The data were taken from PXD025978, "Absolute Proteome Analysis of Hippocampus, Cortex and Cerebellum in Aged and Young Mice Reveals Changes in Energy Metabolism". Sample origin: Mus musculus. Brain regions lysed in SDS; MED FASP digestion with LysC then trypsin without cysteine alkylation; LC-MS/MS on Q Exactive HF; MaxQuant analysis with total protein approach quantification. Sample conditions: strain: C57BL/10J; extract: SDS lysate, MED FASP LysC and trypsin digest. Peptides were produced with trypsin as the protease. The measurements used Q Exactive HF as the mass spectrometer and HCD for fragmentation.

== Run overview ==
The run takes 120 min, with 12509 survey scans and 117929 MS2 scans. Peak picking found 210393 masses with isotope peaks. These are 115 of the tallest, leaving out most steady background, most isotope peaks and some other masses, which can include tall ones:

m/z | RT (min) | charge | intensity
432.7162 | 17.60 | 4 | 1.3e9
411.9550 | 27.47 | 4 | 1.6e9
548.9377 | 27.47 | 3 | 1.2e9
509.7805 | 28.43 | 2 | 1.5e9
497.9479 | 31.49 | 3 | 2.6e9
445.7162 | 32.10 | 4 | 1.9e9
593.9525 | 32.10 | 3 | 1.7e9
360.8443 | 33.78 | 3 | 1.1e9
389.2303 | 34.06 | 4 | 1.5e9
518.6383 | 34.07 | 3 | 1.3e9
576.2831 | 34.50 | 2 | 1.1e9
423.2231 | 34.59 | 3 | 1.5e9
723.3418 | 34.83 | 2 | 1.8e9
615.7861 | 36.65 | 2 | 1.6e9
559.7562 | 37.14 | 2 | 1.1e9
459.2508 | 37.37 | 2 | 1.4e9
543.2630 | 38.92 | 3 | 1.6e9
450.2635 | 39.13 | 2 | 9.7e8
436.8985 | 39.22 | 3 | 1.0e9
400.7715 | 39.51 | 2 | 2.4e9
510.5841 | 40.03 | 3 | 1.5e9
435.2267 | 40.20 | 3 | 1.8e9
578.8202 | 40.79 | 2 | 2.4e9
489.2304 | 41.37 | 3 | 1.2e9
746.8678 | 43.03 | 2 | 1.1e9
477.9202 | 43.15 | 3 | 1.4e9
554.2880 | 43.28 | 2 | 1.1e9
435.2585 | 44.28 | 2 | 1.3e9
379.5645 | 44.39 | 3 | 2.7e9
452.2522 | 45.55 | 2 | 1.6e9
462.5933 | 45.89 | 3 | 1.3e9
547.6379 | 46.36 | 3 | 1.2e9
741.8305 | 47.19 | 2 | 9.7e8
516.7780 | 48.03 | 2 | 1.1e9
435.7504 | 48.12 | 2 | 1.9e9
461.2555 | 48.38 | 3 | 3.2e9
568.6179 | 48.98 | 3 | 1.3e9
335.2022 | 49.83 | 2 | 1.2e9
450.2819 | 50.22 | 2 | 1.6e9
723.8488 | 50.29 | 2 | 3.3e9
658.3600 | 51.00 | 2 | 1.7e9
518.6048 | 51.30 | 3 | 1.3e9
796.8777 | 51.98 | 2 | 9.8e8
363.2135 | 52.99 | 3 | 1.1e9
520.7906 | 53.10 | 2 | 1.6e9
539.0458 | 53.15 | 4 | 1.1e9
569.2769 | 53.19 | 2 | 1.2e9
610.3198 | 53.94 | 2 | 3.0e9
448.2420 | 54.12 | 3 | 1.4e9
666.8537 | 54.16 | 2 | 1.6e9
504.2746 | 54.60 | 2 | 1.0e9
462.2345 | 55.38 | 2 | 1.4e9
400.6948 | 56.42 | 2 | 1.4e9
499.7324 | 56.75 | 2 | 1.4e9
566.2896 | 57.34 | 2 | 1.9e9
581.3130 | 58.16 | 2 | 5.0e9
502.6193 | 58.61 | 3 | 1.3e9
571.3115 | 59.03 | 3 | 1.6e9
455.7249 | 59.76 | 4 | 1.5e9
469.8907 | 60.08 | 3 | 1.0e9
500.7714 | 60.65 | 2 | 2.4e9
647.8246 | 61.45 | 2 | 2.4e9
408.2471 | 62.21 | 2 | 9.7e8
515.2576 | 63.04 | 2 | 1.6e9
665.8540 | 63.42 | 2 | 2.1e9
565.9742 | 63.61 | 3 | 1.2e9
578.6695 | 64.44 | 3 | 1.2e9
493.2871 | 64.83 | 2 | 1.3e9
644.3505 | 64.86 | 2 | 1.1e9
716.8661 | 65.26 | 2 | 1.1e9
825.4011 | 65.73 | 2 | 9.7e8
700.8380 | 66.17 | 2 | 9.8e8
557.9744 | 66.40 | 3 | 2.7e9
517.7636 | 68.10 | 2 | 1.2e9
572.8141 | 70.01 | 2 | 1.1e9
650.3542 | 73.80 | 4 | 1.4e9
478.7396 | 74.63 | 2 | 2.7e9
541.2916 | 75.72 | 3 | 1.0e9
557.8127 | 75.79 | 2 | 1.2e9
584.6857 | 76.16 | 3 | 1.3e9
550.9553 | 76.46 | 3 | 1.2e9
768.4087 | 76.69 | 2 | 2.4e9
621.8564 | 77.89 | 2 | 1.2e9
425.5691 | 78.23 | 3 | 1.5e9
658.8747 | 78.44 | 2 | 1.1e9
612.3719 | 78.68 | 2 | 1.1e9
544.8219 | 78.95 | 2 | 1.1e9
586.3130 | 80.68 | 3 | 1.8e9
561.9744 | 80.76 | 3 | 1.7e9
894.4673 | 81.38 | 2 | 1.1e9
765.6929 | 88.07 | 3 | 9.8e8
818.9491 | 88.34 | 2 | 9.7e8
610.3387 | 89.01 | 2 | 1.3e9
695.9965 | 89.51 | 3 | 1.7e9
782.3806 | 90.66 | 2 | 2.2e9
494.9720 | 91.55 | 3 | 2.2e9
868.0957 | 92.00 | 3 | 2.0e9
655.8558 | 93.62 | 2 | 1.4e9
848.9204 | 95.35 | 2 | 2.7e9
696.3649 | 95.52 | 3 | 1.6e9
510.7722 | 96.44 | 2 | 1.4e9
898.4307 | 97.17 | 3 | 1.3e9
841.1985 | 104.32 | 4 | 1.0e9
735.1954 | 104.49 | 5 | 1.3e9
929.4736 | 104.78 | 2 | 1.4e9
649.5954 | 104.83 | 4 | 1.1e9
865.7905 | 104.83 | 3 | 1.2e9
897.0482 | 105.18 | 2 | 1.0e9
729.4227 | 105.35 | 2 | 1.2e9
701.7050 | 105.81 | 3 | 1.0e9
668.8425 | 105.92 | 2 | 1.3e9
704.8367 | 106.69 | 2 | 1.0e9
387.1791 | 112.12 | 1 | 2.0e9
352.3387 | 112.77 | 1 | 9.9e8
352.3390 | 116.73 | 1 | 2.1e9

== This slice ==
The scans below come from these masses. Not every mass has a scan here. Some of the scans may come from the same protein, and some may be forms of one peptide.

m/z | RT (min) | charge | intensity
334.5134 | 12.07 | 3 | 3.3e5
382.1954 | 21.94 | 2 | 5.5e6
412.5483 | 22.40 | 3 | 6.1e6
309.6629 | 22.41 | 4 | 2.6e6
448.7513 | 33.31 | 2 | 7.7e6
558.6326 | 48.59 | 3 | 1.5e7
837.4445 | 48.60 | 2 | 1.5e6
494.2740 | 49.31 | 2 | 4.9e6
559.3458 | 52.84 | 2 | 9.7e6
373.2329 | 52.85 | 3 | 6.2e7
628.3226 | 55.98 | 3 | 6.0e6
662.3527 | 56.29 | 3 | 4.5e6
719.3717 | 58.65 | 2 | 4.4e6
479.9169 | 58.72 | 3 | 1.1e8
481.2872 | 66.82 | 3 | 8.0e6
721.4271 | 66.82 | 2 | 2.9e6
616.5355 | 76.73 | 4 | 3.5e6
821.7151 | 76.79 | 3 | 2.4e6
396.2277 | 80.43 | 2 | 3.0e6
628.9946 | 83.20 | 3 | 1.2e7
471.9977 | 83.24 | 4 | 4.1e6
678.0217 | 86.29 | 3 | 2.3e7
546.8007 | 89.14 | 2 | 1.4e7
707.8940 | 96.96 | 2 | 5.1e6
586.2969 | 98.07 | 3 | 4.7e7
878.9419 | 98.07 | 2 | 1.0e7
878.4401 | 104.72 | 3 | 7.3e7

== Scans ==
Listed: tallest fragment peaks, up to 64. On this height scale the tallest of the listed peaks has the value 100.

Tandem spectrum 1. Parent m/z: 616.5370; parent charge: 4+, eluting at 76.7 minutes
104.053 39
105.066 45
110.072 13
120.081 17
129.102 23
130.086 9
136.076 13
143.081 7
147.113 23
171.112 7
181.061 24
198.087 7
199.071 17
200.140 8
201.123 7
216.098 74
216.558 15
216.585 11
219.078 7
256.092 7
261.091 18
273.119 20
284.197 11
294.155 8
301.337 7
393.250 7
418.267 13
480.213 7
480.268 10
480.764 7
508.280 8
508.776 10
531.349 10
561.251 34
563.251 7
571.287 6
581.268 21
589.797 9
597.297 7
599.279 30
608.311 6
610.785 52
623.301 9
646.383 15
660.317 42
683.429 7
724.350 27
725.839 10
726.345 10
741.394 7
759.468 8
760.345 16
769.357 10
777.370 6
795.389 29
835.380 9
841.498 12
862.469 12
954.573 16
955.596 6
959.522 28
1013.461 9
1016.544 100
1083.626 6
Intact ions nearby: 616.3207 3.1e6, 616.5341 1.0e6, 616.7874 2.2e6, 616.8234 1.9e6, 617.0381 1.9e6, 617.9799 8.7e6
First choice: VGHGEPSDRADVVMSMATDDFVK
Confidence: very strong
Labelled peaks: 147.113 -> y1 | 393.250 -> y3 | 508.280 -> y4 | 623.301 -> y5 | 724.350 -> y6 | 795.389 -> y7 | 1013.461 -> y9 | 294.155 -> b3 | 480.213 -> b5 | 561.251 -> b11^2 | 610.785 -> b12^2 | 660.317 -> b13^2 | 725.839 -> b14^2 | 769.357 -> b15^2 | 130.086 -> y1-NH3 | 777.370 -> y7-H2O | 760.345 -> b15-H2O^2 | 129.102 -> a2 | 104.053 -> immonium M | 110.072 -> immonium H | 120.081 -> immonium F | 726.345 -> b14^2 M+1
Looks chimeric with: SQGPCLDISALK (2+, m/z 616.32): 216.098 -> b2 | 273.119 -> b3 | 418.267 -> y4 | 531.349 -> y5 | 862.469 -> y8 | 959.522 -> y9 | 1016.544 -> y10

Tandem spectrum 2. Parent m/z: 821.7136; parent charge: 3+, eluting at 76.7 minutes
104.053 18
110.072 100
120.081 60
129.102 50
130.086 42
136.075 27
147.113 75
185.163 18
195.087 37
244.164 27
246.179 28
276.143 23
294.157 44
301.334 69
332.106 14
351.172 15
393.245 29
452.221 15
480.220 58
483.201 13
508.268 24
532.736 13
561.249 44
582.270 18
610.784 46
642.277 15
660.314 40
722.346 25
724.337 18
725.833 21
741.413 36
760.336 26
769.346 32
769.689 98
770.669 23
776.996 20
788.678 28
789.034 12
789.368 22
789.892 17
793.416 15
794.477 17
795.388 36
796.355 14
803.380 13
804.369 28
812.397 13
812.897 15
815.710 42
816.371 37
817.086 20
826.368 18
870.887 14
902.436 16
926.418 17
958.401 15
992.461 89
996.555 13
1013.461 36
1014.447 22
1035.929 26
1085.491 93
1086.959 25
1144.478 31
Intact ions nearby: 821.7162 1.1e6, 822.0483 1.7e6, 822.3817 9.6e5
The same neutral mass as scan 1, in a different charge state and at about the same time. Recurring here: scan 1's b14^2, b15^2, y1, y3, y4, y6, y7 and y9.
First choice: VGHGEPSDRADVVMSMATDDFVK
Confidence: very strong
Labelled peaks: 147.113 -> y1 | 246.179 -> y2 | 393.245 -> y3 | 508.268 -> y4 | 724.337 -> y6 | 795.388 -> y7 | 926.418 -> y8 | 1013.461 -> y9 | 1144.478 -> y10 | 992.461 -> y18^2 | 1085.491 -> y20^2 | 788.678 -> y22^3 | 294.157 -> b3 | 351.172 -> b4 | 480.220 -> b5 | 561.249 -> b11^2 | 610.784 -> b12^2 | 660.314 -> b13^2 | 725.833 -> b14^2 | 769.346 -> b15^2 | 1035.929 -> b20^2 | 130.086 -> y1-NH3 | 276.143 -> b3-H2O | 760.336 -> b15-H2O^2 | 826.368 -> b16-NH3^2 | 129.102 -> a2 | 452.221 -> a5 | 815.710 -> precursor-H2O^3 | 195.087 -> GH internal | 332.106 -> TDD internal | 642.277 -> PSDRAD internal | 104.053 -> immonium M | 110.072 -> immonium H | 120.081 -> immonium F

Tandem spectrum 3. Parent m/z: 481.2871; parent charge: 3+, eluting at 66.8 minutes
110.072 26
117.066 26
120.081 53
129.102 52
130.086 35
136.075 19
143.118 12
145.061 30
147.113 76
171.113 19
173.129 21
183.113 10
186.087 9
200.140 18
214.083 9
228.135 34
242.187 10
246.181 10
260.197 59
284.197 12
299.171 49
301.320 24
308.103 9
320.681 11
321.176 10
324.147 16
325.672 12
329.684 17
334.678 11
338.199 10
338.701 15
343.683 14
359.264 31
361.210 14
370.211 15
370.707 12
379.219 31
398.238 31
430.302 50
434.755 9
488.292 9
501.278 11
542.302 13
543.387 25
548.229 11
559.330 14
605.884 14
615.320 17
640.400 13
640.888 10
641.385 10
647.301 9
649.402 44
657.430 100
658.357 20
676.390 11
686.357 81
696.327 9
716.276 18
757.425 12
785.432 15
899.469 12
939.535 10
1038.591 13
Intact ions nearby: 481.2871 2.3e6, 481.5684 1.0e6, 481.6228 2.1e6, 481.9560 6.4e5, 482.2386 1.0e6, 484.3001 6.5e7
First choice: GSSLRNAVNLAVLK
Confidence: very strong
Labelled peaks: 147.113 -> y1 | 260.197 -> y2 | 359.264 -> y3 | 430.302 -> y4 | 543.387 -> y5 | 657.430 -> y6 | 605.884 -> y11^2 | 649.402 -> y12^2 | 145.061 -> b2 | 501.278 -> b5 | 615.320 -> b6 | 686.357 -> b7 | 343.683 -> b7^2 | 785.432 -> b8 | 899.469 -> b9 | 542.302 -> b11^2 | 129.102 -> y1-H2O | 130.086 -> y1-NH3 | 242.187 -> y2-H2O | 640.400 -> y6-NH3 | 640.888 -> y12-NH3^2 | 214.083 -> b3-H2O | 334.678 -> b7-H2O^2 | 117.066 -> a2 | 143.118 -> AV-CO internal | 171.113 -> AV internal | 186.087 -> NA internal | 200.140 -> NL-CO internal | 228.135 -> NL internal | 284.197 -> LAV internal | 299.171 -> NLA internal | 398.238 -> AVNL internal | 641.385 -> y12-NH3^2 M+1

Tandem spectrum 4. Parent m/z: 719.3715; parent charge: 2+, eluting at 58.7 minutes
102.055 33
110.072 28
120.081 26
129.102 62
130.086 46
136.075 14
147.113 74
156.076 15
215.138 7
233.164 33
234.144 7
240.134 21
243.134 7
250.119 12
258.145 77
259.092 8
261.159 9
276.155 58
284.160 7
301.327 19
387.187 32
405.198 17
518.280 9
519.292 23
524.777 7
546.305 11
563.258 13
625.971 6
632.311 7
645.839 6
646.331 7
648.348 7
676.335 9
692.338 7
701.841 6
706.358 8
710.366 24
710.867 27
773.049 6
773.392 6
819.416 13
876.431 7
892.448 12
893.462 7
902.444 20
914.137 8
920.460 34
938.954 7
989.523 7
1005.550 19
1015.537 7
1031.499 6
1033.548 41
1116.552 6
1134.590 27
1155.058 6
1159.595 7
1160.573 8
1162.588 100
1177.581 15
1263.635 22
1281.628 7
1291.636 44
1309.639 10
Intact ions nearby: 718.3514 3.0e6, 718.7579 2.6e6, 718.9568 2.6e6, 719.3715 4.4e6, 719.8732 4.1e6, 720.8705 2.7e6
First choice: FIERWSTLEEK
Confidence: very strong
Labelled peaks: 147.113 -> y1 | 276.155 -> y2 | 405.198 -> y3 | 518.280 -> y4 | 706.358 -> y6 | 892.448 -> y7 | 524.777 -> y8^2 | 1177.581 -> y9 | 645.839 -> y10^2 | 261.159 -> b2 | 546.305 -> b4 | 819.416 -> b6 | 920.460 -> b7 | 1033.548 -> b8 | 1162.588 -> b9 | 1291.636 -> b10 | 129.102 -> y1-H2O | 130.086 -> y1-NH3 | 258.145 -> y2-H2O | 387.187 -> y3-H2O | 1160.573 -> y9-NH3 | 902.444 -> b7-H2O | 1015.537 -> b8-H2O | 233.164 -> a2 | 1005.550 -> a8 | 1134.590 -> a9 | 1263.635 -> a10 | 710.366 -> precursor-H2O^2 | 710.867 -> precursor-NH3^2 | 215.138 -> TL internal | 243.134 -> IE internal | 259.092 -> EE internal | 102.055 -> immonium E | 120.081 -> immonium F

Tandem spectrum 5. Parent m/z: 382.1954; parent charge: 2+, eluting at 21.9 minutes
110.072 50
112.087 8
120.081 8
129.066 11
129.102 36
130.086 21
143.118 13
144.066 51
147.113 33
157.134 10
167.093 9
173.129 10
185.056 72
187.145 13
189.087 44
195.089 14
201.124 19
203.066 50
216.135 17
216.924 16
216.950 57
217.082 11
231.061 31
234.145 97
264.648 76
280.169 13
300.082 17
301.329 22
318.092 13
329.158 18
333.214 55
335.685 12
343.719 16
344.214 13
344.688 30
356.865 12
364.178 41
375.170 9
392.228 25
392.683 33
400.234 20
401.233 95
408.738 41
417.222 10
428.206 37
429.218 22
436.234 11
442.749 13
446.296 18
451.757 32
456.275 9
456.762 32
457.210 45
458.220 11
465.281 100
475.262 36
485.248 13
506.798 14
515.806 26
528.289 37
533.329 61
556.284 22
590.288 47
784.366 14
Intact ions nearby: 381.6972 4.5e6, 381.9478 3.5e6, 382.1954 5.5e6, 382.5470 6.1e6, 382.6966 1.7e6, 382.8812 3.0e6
First choice: DDSLVSK
Confidence: very strong
Labelled peaks: 147.113 -> y1 | 234.145 -> y2 | 333.214 -> y3 | 446.296 -> y4 | 533.329 -> y5 | 231.061 -> b2 | 318.092 -> b3 | 129.102 -> y1-H2O | 130.086 -> y1-NH3 | 216.135 -> y2-H2O | 300.082 -> b3-H2O | 203.066 -> a2

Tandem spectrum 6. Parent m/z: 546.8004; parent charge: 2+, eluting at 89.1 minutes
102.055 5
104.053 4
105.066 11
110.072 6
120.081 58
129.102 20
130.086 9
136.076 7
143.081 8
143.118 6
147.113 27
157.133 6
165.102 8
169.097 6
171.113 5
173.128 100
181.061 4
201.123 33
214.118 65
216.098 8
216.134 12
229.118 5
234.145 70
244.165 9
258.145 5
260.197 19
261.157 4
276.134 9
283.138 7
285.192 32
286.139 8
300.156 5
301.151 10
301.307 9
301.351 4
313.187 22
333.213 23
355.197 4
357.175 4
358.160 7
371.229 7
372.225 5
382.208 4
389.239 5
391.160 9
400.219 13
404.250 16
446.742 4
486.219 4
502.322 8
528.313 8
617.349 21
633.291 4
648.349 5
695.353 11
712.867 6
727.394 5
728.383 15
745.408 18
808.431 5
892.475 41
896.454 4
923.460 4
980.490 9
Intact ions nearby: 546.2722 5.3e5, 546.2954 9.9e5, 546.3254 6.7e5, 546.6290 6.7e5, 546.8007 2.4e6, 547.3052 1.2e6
First choice: SLFQDLELK
Confidence: very strong
Labelled peaks: 147.113 -> y1 | 260.197 -> y2 | 389.239 -> y3 | 502.322 -> y4 | 617.349 -> y5 | 745.408 -> y6 | 892.475 -> y7 | 446.742 -> y7^2 | 201.123 -> b2 | 129.102 -> y1-H2O | 130.086 -> y1-NH3 | 371.229 -> y3-H2O | 727.394 -> y6-H2O | 728.383 -> y6-NH3 | 173.128 -> a2 | 229.118 -> DL internal | 261.157 -> LF internal | 276.134 -> FQ internal | 357.175 -> QDL internal | 358.160 -> DLE internal | 391.160 -> FQD internal | 486.219 -> QDLE internal | 102.055 -> immonium E | 120.081 -> immonium F

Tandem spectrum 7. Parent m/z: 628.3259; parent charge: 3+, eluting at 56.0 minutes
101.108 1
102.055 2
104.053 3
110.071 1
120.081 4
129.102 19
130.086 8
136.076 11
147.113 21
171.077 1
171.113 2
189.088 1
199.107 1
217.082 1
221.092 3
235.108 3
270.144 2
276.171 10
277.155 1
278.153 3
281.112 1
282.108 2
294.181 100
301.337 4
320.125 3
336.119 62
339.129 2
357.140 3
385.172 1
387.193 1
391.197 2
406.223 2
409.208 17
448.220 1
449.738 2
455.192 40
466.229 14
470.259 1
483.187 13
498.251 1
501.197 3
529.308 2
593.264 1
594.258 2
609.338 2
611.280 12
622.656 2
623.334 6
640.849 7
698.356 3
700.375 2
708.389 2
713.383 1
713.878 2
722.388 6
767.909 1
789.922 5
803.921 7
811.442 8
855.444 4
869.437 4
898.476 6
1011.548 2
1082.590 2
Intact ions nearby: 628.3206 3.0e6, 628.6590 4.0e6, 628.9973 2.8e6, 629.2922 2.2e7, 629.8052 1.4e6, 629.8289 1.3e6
First choice: ESTGLDPTALSPANPREK
Confidence: strong
Labelled peaks: 147.113 -> y1 | 529.308 -> y4 | 811.442 -> y7 | 406.223 -> y7^2 | 898.476 -> y8 | 449.738 -> y8^2 | 1011.548 -> y9 | 1082.590 -> y10 | 640.849 -> y12^2 | 698.356 -> y13^2 | 217.082 -> b2 | 129.102 -> y1-H2O | 130.086 -> y1-NH3 | 357.140 -> b4-H2O | 102.055 -> a1 | 189.088 -> a2 | 101.108 -> immonium K

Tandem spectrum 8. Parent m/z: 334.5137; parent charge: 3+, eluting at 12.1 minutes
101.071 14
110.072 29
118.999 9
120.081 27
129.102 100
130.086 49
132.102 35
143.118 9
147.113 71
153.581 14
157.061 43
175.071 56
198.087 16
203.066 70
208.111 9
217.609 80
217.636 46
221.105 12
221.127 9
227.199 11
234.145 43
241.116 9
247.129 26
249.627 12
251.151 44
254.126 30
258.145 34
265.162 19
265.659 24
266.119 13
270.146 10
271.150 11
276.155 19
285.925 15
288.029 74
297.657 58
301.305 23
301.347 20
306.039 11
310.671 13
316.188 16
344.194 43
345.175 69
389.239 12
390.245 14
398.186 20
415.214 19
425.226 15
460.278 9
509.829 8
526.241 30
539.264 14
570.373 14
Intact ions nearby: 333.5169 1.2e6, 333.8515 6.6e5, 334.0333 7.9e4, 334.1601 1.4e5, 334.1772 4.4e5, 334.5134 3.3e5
First choice: unassigned

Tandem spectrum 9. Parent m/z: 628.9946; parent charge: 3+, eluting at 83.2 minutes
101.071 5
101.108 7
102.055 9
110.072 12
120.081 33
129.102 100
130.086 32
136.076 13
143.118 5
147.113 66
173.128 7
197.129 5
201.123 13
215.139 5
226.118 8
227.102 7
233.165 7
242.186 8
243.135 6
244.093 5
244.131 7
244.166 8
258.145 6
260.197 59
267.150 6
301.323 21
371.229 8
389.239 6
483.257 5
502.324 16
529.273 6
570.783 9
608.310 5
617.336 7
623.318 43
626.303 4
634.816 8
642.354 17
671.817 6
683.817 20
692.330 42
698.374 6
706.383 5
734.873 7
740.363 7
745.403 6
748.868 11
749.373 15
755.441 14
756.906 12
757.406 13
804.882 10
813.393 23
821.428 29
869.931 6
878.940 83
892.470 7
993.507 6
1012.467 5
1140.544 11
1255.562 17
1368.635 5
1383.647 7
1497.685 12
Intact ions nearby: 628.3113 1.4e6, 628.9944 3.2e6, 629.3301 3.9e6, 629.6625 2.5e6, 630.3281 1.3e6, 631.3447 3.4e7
Against scan 6, the neutral mass is about 792.38 Da heavier. The peaks in common include that scan's y1, y2, y3, y4, y6 and y7. Shifted by that mass: that scan's b2 to 993.507 (b8 here).
First choice: KDETYRSLFQDLELK
Confidence: very strong
Labelled peaks: 147.113 -> y1 | 260.197 -> y2 | 389.239 -> y3 | 502.324 -> y4 | 745.403 -> y6 | 892.470 -> y7 | 706.383 -> y11^2 | 756.906 -> y12^2 | 821.428 -> y13^2 | 878.940 -> y14^2 | 244.131 -> b2 | 993.507 -> b8 | 570.783 -> b9^2 | 634.816 -> b10^2 | 1383.647 -> b11 | 692.330 -> b11^2 | 748.868 -> b12^2 | 813.393 -> b13^2 | 869.931 -> b14^2 | 129.102 -> y1-H2O | 130.086 -> y1-NH3 | 242.186 -> y2-H2O | 371.229 -> y3-H2O | 226.118 -> b2-H2O | 227.102 -> b2-NH3 | 626.303 -> b10-NH3^2 | 683.817 -> b11-NH3^2 | 740.363 -> b12-NH3^2 | 804.882 -> b13-NH3^2 | 101.108 -> a1 | 623.318 -> precursor-NH3^3 | 173.128 -> SL-CO internal | 201.123 -> SL internal | 215.139 -> LE-CO internal | 243.135 -> LE internal | 244.093 -> QD internal | 101.071 -> immonium Q | 102.055 -> immonium E | 120.081 -> immonium F | 136.076 -> immonium Y | 749.373 -> b12^2 M+1 | 757.406 -> y12^2 M+1

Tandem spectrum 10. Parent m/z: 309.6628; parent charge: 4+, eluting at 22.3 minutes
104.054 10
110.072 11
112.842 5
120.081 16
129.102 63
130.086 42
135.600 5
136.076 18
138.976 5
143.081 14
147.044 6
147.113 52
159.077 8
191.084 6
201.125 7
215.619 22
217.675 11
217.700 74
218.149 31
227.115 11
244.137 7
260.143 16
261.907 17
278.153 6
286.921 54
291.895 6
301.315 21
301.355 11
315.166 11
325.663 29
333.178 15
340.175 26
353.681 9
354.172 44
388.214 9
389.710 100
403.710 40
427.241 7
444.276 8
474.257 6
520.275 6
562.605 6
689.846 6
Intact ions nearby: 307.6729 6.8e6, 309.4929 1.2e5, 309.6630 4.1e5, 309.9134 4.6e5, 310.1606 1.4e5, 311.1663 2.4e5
First choice: SRFCRGVPDAK
Confidence: very strong
Labelled peaks: 147.113 -> y1 | 218.149 -> y2 | 333.178 -> y3 | 215.619 -> y4^2 | 244.137 -> b2 | 325.663 -> b5^2 | 354.172 -> b6^2 | 403.710 -> b7^2 | 129.102 -> y1-H2O | 130.086 -> y1-NH3 | 201.125 -> y2-NH3 | 315.166 -> y3-H2O | 227.115 -> b2-NH3 | 120.081 -> immonium F

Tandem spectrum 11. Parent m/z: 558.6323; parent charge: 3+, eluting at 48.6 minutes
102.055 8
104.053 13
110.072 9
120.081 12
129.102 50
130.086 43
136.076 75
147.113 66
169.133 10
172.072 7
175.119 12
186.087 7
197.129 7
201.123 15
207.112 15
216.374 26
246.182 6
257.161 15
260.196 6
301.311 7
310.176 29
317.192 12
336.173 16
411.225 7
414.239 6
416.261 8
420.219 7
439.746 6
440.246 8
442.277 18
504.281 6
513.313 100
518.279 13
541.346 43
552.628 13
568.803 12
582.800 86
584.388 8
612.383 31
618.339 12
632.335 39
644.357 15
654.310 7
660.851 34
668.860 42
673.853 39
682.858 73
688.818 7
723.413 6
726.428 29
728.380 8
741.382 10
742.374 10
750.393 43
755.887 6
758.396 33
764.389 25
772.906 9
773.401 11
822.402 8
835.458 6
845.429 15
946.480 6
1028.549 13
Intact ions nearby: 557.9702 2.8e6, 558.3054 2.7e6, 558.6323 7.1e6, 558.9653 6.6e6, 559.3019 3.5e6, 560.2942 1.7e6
First choice: [+42.0106]-ARMNRPAPVEVTYK
Confidence: very strong
Labelled peaks: 147.113 -> y1 | 310.176 -> y2 | 411.225 -> y3 | 835.458 -> y7 | 336.173 -> b5^2 | 420.219 -> b7^2 | 518.279 -> b9^2 | 582.800 -> b10^2 | 632.335 -> b11^2 | 682.858 -> b12^2 | 764.389 -> b13^2 | 129.102 -> y1-H2O | 130.086 -> y1-NH3 | 654.310 -> b5-NH3 | 822.402 -> b7-NH3 | 673.853 -> b12-H2O^2 | 552.628 -> precursor-H2O^3 | 169.133 -> PV-CO internal | 197.129 -> PV internal | 201.123 -> VT internal | 102.055 -> immonium E | 104.053 -> immonium M | 136.076 -> immonium Y

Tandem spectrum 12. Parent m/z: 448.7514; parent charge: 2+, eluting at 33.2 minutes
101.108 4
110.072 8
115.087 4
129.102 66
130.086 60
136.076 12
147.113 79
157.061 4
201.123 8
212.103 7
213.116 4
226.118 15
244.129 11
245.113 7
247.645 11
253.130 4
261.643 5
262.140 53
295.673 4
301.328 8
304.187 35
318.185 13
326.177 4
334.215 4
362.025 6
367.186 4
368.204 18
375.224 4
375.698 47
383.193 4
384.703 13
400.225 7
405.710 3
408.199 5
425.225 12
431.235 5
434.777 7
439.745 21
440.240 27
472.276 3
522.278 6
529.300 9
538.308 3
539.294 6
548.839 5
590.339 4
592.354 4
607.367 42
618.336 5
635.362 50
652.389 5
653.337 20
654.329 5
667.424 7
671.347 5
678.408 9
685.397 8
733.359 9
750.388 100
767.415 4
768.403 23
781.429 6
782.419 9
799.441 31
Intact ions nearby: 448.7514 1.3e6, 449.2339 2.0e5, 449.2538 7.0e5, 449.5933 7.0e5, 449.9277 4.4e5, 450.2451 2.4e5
First choice: PNRGPLDK
Confidence: very strong
Labelled peaks: 147.113 -> y1 | 262.140 -> y2 | 375.224 -> y3 | 472.276 -> y4 | 529.300 -> y5 | 685.397 -> y6 | 799.441 -> y7 | 400.225 -> y7^2 | 212.103 -> b2 | 368.204 -> b3 | 425.225 -> b4 | 213.116 -> b4^2 | 522.278 -> b5 | 261.643 -> b5^2 | 635.362 -> b6 | 318.185 -> b6^2 | 750.388 -> b7 | 375.698 -> b7^2 | 129.102 -> y1-H2O | 130.086 -> y1-NH3 | 244.129 -> y2-H2O | 245.113 -> y2-NH3 | 781.429 -> y7-H2O | 782.419 -> y7-NH3 | 408.199 -> b4-NH3 | 253.130 -> b5-NH3^2 | 618.336 -> b6-NH3 | 733.359 -> b7-NH3 | 367.186 -> b7-NH3^2 | 607.367 -> a6 | 439.745 -> precursor-H2O^2 | 440.240 -> precursor-NH3^2 | 383.193 -> GPLD internal | 101.108 -> immonium K

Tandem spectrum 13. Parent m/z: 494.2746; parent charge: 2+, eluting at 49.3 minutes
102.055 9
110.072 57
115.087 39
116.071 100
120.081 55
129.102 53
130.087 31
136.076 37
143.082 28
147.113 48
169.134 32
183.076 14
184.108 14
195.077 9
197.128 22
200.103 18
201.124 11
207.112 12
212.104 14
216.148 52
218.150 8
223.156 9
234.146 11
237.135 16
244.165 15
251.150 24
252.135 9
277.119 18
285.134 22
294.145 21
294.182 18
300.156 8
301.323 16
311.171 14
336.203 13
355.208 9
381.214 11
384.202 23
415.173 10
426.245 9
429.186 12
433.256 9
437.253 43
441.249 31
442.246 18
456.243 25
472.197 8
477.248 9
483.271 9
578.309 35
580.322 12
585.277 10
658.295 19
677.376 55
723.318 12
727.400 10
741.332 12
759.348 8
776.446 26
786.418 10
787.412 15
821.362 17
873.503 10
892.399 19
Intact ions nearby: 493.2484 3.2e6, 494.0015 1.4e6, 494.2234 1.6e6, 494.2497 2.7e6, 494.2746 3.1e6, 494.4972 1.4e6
First choice: no reliable match

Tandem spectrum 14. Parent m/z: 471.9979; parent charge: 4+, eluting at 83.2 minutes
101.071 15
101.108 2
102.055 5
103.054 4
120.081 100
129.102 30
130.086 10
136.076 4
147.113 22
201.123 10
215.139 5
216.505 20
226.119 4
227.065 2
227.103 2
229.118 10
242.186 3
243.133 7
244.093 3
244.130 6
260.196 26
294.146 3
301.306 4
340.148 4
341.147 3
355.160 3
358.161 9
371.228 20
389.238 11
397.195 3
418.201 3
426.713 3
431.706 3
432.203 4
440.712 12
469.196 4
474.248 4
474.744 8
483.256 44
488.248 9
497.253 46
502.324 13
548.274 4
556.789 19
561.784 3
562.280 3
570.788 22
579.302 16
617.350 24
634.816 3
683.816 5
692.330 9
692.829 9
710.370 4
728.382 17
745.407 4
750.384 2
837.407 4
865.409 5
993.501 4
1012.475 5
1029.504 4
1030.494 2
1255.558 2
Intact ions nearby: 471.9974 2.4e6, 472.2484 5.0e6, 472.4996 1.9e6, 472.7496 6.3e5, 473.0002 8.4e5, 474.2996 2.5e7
The same neutral mass as scan 9, at another charge and at about the same time. Shared peaks include that scan's b9^2, b10^2, b11^2, y1, y2, y3, y4 and y6.
First choice: KDETYRSLFQDLELK
Confidence: very strong
Labelled peaks: 147.113 -> y1 | 260.196 -> y2 | 389.238 -> y3 | 502.324 -> y4 | 617.350 -> y5 | 745.407 -> y6 | 244.130 -> b2 | 397.195 -> b6^2 | 440.712 -> b7^2 | 294.146 -> b7^3 | 993.501 -> b8 | 497.253 -> b8^2 | 570.788 -> b9^2 | 634.816 -> b10^2 | 692.330 -> b11^2 | 129.102 -> y1-H2O | 130.086 -> y1-NH3 | 242.186 -> y2-H2O | 371.228 -> y3-H2O | 728.382 -> y6-NH3 | 226.119 -> b2-H2O | 227.103 -> b2-NH3 | 355.160 -> b3-H2O | 431.706 -> b7-H2O^2 | 432.203 -> b7-NH3^2 | 488.248 -> b8-H2O^2 | 561.784 -> b9-H2O^2 | 683.816 -> b11-NH3^2 | 101.108 -> a1 | 201.123 -> SL internal | 215.139 -> LE-CO internal | 229.118 -> DL internal | 243.133 -> LE internal | 244.093 -> QD internal | 340.148 -> DLE-H2O internal | 358.161 -> DLE internal | 101.071 -> immonium Q | 102.055 -> immonium E | 120.081 -> immonium F | 136.076 -> immonium Y | 562.280 -> b9-H2O^2 M+1 | 692.829 -> b11^2 M+1

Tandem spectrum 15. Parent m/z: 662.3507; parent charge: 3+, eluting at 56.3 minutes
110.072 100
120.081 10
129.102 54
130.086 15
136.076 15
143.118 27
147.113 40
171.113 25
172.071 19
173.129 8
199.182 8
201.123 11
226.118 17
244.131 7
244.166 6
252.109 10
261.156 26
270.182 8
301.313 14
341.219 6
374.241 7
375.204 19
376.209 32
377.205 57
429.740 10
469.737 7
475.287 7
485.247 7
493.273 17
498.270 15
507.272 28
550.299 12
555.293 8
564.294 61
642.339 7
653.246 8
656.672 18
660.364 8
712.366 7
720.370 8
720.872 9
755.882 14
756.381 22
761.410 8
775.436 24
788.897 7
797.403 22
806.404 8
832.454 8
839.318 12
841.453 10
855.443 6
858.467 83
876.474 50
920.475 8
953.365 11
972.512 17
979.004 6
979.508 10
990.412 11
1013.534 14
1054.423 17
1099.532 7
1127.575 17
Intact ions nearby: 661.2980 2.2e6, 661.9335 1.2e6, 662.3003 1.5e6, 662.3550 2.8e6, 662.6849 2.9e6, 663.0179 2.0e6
First choice: NMRFLITHNPTNATLNK
Confidence: very strong
Labelled peaks: 147.113 -> y1 | 261.156 -> y2 | 374.241 -> y3 | 475.287 -> y4 | 660.364 -> y6 | 761.410 -> y7 | 858.467 -> y8 | 429.740 -> y8^2 | 972.512 -> y9 | 555.293 -> y10^2 | 775.436 -> b6 | 876.474 -> b7 | 1013.534 -> b8 | 507.272 -> b8^2 | 1127.575 -> b9 | 564.294 -> b9^2 | 720.370 -> b12^2 | 755.882 -> b13^2 | 806.404 -> b14^2 | 129.102 -> y1-H2O | 130.086 -> y1-NH3 | 244.131 -> y2-NH3 | 841.453 -> y8-NH3 | 498.270 -> b8-H2O^2 | 797.403 -> b14-H2O^2 | 656.672 -> precursor-NH3^3 | 252.109 -> HN internal | 110.072 -> immonium H | 120.081 -> immonium F | 720.872 -> b12^2 M+1 | 756.381 -> b13^2 M+1

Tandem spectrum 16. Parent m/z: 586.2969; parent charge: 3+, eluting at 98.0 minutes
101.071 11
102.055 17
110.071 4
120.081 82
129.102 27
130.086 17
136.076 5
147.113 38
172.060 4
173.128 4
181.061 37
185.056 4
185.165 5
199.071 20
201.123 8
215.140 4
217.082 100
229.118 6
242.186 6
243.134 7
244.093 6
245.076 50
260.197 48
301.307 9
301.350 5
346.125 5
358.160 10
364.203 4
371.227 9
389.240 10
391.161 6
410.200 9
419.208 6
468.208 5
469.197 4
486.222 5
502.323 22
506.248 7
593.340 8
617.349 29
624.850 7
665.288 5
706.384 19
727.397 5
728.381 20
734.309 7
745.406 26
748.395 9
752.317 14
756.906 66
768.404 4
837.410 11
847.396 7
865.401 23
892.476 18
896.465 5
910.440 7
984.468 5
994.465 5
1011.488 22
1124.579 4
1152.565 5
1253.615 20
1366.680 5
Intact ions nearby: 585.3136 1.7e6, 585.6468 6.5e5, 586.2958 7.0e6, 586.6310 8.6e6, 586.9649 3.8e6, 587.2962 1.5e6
Relative to scan 9, the neutral mass is about 128.09 Da lighter. The peaks in common include scan 9's y1, y2, y3, y4, y6, y7, y11^2 and y12^2. Shifted by that mass: scan 9's b8 to 865.401 (b7 here).
First choice: DETYRSLFQDLELK
Confidence: very strong
Labelled peaks: 147.113 -> y1 | 260.197 -> y2 | 389.240 -> y3 | 502.323 -> y4 | 617.349 -> y5 | 745.406 -> y6 | 892.476 -> y7 | 624.850 -> y10^2 | 706.384 -> y11^2 | 756.906 -> y12^2 | 245.076 -> b2 | 346.125 -> b3 | 665.288 -> b5 | 752.317 -> b6 | 865.401 -> b7 | 129.102 -> y1-H2O | 130.086 -> y1-NH3 | 242.186 -> y2-H2O | 371.227 -> y3-H2O | 727.397 -> y6-H2O | 728.381 -> y6-NH3 | 364.203 -> y6-H2O^2 | 748.395 -> y12-NH3^2 | 734.309 -> b6-H2O | 847.396 -> b7-H2O | 994.465 -> b8-H2O | 217.082 -> a2 | 837.410 -> a7 | 173.128 -> SL-CO internal | 201.123 -> SL internal | 215.140 -> LE-CO internal | 229.118 -> DL internal | 243.134 -> LE internal | 244.093 -> QD internal | 358.160 -> DLE internal | 391.161 -> FQD internal | 486.222 -> QDLE internal | 101.071 -> immonium Q | 102.055 -> immonium E | 120.081 -> immonium F | 136.076 -> immonium Y

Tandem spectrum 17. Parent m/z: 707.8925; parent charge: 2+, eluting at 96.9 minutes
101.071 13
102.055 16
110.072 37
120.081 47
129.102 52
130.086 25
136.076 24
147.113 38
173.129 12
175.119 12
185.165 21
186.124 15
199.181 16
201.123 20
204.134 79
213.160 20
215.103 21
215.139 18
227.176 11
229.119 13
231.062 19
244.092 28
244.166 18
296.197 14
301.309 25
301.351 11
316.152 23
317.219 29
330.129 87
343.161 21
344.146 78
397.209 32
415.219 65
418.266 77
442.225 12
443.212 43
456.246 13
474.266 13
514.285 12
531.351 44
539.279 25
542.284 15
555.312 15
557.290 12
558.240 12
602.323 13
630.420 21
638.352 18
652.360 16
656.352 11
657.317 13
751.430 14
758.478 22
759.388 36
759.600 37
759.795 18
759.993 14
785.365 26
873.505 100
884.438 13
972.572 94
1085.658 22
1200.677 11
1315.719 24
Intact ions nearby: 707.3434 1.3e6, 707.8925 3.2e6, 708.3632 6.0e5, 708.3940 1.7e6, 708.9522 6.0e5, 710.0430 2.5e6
First choice: VN[+0.9840]DIVDQVITIGK
Confidence: very strong
Labelled peaks: 147.113 -> y1 | 204.134 -> y2 | 317.219 -> y3 | 418.266 -> y4 | 531.351 -> y5 | 630.420 -> y6 | 758.478 -> y7 | 873.505 -> y8 | 972.572 -> y9 | 1085.658 -> y10 | 1200.677 -> y11 | 1315.719 -> y12 | 215.103 -> b2 | 330.129 -> b3 | 443.212 -> b4 | 542.284 -> b5 | 657.317 -> b6 | 785.365 -> b7 | 884.438 -> b8 | 129.102 -> y1-H2O | 130.086 -> y1-NH3 | 186.124 -> y2-H2O | 415.219 -> a4 | 514.285 -> a5 | 185.165 -> IV-CO internal | 201.123 -> DI-CO internal | 213.160 -> IV internal | 215.139 -> IT internal | 229.119 -> DI internal | 231.062 -> N[+0.9840]D internal | 244.092 -> DQ internal | 343.161 -> VDQ internal | 344.146 -> N[+0.9840]DI internal | 456.246 -> IVDQ internal | 101.071 -> immonium Q

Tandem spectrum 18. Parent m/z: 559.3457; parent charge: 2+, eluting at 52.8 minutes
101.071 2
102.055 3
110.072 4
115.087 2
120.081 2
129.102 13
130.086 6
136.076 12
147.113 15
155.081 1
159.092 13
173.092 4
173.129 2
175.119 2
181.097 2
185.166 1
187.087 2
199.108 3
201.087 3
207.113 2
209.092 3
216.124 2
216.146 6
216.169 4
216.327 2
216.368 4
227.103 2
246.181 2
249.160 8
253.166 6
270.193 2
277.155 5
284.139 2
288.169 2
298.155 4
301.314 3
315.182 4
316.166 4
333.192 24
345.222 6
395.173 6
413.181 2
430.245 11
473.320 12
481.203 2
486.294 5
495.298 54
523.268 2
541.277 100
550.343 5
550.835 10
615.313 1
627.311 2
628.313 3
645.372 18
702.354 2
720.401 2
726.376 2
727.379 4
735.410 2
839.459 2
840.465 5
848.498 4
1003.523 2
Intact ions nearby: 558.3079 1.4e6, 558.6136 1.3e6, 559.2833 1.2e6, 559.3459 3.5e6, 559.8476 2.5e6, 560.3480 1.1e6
First choice: IRIFDLGRK
Confidence: very strong
Labelled peaks: 147.113 -> y1 | 473.320 -> y4 | 735.410 -> y6 | 848.498 -> y7 | 270.193 -> b2 | 645.372 -> b5 | 486.294 -> b8^2 | 129.102 -> y1-H2O | 130.086 -> y1-NH3 | 253.166 -> b2-NH3 | 550.343 -> precursor-H2O^2 | 550.835 -> precursor-NH3^2 | 120.081 -> immonium F

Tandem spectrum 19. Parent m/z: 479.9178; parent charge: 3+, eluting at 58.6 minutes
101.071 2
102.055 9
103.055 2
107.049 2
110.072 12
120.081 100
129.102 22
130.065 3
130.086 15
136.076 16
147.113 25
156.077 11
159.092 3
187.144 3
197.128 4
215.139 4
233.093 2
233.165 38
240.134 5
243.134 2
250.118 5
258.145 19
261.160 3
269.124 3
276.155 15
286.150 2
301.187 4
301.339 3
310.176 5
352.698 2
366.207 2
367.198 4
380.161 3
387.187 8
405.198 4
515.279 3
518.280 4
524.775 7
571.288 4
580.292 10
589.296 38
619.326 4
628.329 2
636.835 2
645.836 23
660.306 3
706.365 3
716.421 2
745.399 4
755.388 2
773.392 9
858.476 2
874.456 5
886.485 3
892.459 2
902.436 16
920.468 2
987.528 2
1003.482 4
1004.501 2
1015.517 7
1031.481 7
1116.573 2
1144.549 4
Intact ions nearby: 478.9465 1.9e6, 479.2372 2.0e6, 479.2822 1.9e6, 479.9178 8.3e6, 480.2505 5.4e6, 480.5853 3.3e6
The same neutral mass as scan 4, in a different charge state and at about the same time. Recurring here: scan 4's b7, y1, y2, y3, y4, y6, y8^2 and y10^2.
First choice: FIERWSTLEEK
Confidence: very strong
Labelled peaks: 147.113 -> y1 | 276.155 -> y2 | 405.198 -> y3 | 518.280 -> y4 | 619.326 -> y5 | 706.365 -> y6 | 524.775 -> y8^2 | 589.296 -> y9^2 | 645.836 -> y10^2 | 261.160 -> b2 | 920.468 -> b7 | 129.102 -> y1-H2O | 130.086 -> y1-NH3 | 258.145 -> y2-H2O | 387.187 -> y3-H2O | 580.292 -> y9-H2O^2 | 636.835 -> y10-H2O^2 | 233.165 -> a2 | 187.144 -> TL-CO internal | 197.128 -> TL-H2O internal | 215.139 -> TL internal | 243.134 -> IE internal | 286.150 -> ER internal | 102.055 -> immonium E | 120.081 -> immonium F | 159.092 -> immonium W

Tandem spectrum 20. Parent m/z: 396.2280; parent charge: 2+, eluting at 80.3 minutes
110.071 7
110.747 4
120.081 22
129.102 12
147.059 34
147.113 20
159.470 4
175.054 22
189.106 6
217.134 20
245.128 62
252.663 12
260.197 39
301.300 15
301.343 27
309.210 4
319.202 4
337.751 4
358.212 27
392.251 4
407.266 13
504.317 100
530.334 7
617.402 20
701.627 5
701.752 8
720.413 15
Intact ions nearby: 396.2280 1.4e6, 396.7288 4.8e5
First choice: ACIPFLK
Confidence: very strong
Labelled peaks: 147.113 -> y1 | 260.197 -> y2 | 407.266 -> y3 | 504.317 -> y4 | 252.663 -> y4^2 | 617.402 -> y5 | 309.210 -> y5^2 | 720.413 -> y6 | 175.054 -> b2 | 129.102 -> y1-H2O | 147.059 -> a2 | 217.134 -> PF-CO internal | 245.128 -> PF internal | 358.212 -> IPF internal | 120.081 -> immonium F

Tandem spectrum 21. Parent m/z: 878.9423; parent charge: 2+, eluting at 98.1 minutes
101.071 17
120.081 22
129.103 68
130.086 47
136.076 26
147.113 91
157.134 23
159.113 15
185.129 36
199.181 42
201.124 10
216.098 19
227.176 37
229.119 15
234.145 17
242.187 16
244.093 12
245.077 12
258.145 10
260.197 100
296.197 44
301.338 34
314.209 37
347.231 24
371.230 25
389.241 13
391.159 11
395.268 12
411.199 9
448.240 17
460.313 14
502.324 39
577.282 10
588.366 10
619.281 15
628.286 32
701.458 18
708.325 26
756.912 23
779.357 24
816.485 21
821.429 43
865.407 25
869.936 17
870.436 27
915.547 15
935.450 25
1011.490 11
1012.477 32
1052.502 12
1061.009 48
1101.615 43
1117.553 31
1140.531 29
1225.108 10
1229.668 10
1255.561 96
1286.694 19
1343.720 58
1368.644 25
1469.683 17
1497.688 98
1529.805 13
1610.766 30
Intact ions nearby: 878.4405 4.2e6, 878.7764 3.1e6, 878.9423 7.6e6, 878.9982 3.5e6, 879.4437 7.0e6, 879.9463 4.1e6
Same neutral mass as scan 16, at another charge and at about the same time. Shared peaks include that scan's b2, b7, y1, y2, y3, y4 and y12^2.
First choice: DETYRSLFQDLELK
Confidence: very strong
Labelled peaks: 147.113 -> y1 | 260.197 -> y2 | 389.241 -> y3 | 502.324 -> y4 | 756.912 -> y12^2 | 821.429 -> y13^2 | 245.077 -> b2 | 865.407 -> b7 | 1012.477 -> b8 | 1140.531 -> b9 | 1255.561 -> b10 | 628.286 -> b10^2 | 1368.644 -> b11 | 1497.688 -> b12 | 1610.766 -> b13 | 129.103 -> y1-H2O | 130.086 -> y1-NH3 | 242.187 -> y2-H2O | 371.230 -> y3-H2O | 619.281 -> b10-H2O^2 | 1469.683 -> a12 | 869.936 -> precursor-H2O^2 | 870.436 -> precursor-NH3^2 | 201.124 -> SL internal | 216.098 -> QD-CO internal | 229.119 -> DL internal | 244.093 -> QD internal | 391.159 -> FQD internal | 101.071 -> immonium Q | 120.081 -> immonium F | 136.076 -> immonium Y
Looks chimeric with: ILSVGGGAGEVDLQILSK (2+, m/z 878.50): 227.176 -> b2 | 234.145 -> y2 | 314.209 -> b3 | 347.231 -> y3 | 460.313 -> y4 | 701.458 -> y6 | 816.485 -> y7 | 915.547 -> y8 | 1101.615 -> y10 | 1229.668 -> y12 | 1286.694 -> y13 | 1343.720 -> y14

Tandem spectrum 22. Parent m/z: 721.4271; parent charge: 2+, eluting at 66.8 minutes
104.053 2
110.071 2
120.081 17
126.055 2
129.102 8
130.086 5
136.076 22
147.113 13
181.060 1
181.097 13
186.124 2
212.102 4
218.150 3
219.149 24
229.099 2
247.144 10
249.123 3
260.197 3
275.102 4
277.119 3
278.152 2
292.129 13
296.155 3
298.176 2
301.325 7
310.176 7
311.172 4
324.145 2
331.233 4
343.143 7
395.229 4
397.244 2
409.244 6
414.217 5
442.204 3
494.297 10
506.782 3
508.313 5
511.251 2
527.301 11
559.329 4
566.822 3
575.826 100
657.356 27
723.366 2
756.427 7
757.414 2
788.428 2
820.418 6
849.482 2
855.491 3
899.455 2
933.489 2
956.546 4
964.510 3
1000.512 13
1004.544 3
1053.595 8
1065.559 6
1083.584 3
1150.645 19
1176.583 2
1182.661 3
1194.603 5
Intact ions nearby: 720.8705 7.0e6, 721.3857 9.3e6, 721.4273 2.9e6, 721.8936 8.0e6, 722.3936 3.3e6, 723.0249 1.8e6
The same neutral mass as scan 3, at another charge and at about the same time. The peaks in common include that scan's b9, y1 and y2.
First choice: GSSLRNAVNLAVLK
Confidence: strong
Labelled peaks: 147.113 -> y1 | 260.197 -> y2 | 899.455 -> b9 | 506.782 -> b10^2 | 1083.584 -> b11 | 1182.661 -> b12 | 129.102 -> y1-H2O | 130.086 -> y1-NH3 | 1065.559 -> b11-H2O
Looks chimeric with: VFETDNNIVVYK (2+, m/z 720.87): 247.144 -> b2 | 310.176 -> y2 | 409.244 -> y3 | 508.313 -> y4 | 849.482 -> y7 | 964.510 -> y8 | 1194.603 -> y10

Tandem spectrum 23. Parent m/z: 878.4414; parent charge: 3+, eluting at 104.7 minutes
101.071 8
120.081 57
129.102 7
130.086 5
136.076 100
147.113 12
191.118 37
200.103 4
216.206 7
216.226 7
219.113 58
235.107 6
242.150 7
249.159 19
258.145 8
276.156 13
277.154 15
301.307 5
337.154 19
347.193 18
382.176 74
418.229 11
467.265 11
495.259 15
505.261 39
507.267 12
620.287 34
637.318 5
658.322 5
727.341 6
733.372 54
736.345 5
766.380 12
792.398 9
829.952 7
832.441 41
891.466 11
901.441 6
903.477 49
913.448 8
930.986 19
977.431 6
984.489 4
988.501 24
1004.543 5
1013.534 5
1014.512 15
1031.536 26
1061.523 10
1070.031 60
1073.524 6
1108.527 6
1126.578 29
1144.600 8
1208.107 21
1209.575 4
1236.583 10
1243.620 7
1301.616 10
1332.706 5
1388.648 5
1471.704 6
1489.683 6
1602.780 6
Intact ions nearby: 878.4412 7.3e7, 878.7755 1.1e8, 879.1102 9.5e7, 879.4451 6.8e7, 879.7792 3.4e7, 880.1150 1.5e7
First choice: FAYLYDSDRGLSTLQAVLDSAAEK
Confidence: very strong
Labelled peaks: 147.113 -> y1 | 276.156 -> y2 | 347.193 -> y3 | 418.229 -> y4 | 505.261 -> y5 | 620.287 -> y6 | 733.372 -> y7 | 832.441 -> y8 | 903.477 -> y9 | 1031.536 -> y10 | 1332.706 -> y13 | 829.952 -> y16^2 | 930.986 -> y18^2 | 988.501 -> y19^2 | 1070.031 -> y20^2 | 1126.578 -> y21^2 | 1208.107 -> y22^2 | 1243.620 -> y23^2 | 219.113 -> b2 | 382.176 -> b3 | 495.259 -> b4 | 658.322 -> b5 | 1301.616 -> b11 | 1388.648 -> b12 | 1489.683 -> b13 | 1602.780 -> b14 | 901.441 -> b16^2 | 129.102 -> y1-H2O | 130.086 -> y1-NH3 | 258.145 -> y2-H2O | 1013.534 -> y10-H2O | 1014.512 -> y10-NH3 | 507.267 -> y10-H2O^2 | 1061.523 -> y20-NH3^2 | 736.345 -> b13-H2O^2 | 191.118 -> a2 | 467.265 -> a4 | 200.103 -> QA internal | 235.107 -> AY internal | 242.150 -> LQ internal | 249.159 -> YL-CO internal | 277.154 -> YL internal | 101.071 -> immonium Q | 120.081 -> immonium F | 136.076 -> immonium Y

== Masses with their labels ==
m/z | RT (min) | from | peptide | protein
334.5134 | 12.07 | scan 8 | not assigned | -
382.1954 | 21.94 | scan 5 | DDSLVSK | Gria2
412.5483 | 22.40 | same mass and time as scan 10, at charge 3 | SRFCRGVPDAK | Rpl10 (or a close relative)
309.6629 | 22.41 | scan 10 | SRFCRGVPDAK | Rpl10 (or a close relative)
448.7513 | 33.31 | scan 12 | PNRGPLDK | Rpl10
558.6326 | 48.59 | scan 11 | [+42.0106]-ARMNRPAPVEVTYK | Ptp4a1
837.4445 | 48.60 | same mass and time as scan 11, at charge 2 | [+42.0106]-ARMNRPAPVEVTYK | Ptp4a1
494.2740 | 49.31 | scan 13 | not assigned | -
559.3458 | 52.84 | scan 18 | IRIFDLGRK | Rpl10 (or a close relative)
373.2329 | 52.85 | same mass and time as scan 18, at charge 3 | IRIFDLGRK | Rpl10 (or a close relative)
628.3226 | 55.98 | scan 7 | ESTGLDPTALSPANPREK | Pitpnm3
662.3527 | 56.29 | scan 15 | NMRFLITHNPTNATLNK | Ptp4a1 (or a close relative)
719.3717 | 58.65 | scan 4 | FIERWSTLEEK | Gria2
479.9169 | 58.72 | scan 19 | FIERWSTLEEK | Gria2
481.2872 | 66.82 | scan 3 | GSSLRNAVNLAVLK | a variant or close relative of Gria2
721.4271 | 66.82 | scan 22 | GSSLRNAVNLAVLK | a variant or close relative of Gria2
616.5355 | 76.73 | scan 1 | VGHGEPSDRADVVMSMATDDFVK | Hsdl2
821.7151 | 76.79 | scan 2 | VGHGEPSDRADVVMSMATDDFVK | Hsdl2
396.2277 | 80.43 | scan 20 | ACIPFLK | Hsdl2
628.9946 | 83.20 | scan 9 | KDETYRSLFQDLELK | Gria2
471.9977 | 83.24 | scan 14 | KDETYRSLFQDLELK | Gria2
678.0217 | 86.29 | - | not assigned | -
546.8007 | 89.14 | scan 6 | SLFQDLELK | Gria2
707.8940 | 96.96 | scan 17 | VN[+0.9840]DIVDQVITIGK | Gria2
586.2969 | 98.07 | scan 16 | DETYRSLFQDLELK | Gria2
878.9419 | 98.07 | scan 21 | DETYRSLFQDLELK | Gria2
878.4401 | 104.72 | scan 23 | FAYLYDSDRGLSTLQAVLDSAAEK | Gria2

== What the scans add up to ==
- Scans 1, 2 and 20: 2 peptides of Hydroxysteroid dehydrogenase-like protein 2 (Hsdl2, Q2TPA8). These scans cover residues 135-141 and 428-450 of its 490 residues.
- Scans 3, 4, 5, 6, 9, 14, 16, 17, 19, 21, 22 and 23: 8 peptides of Glutamate receptor 2 (Gria2, P23819) or of its close relatives.
- Scans 10, 12 and 18: 3 peptides of Large ribosomal subunit protein uL16 (Rpl10, Q6ZWV3). These scans cover residues 20-39 and 201-208 of its 214 residues. 2 of the peptides could also come from a close relative.
- Scans 11 and 15: 2 peptides of Protein tyrosine phosphatase type IVA 1 (Ptp4a1, Q63739). These scans cover residues 2-32 of its 173 residues. 1 of the peptides could also come from a close relative.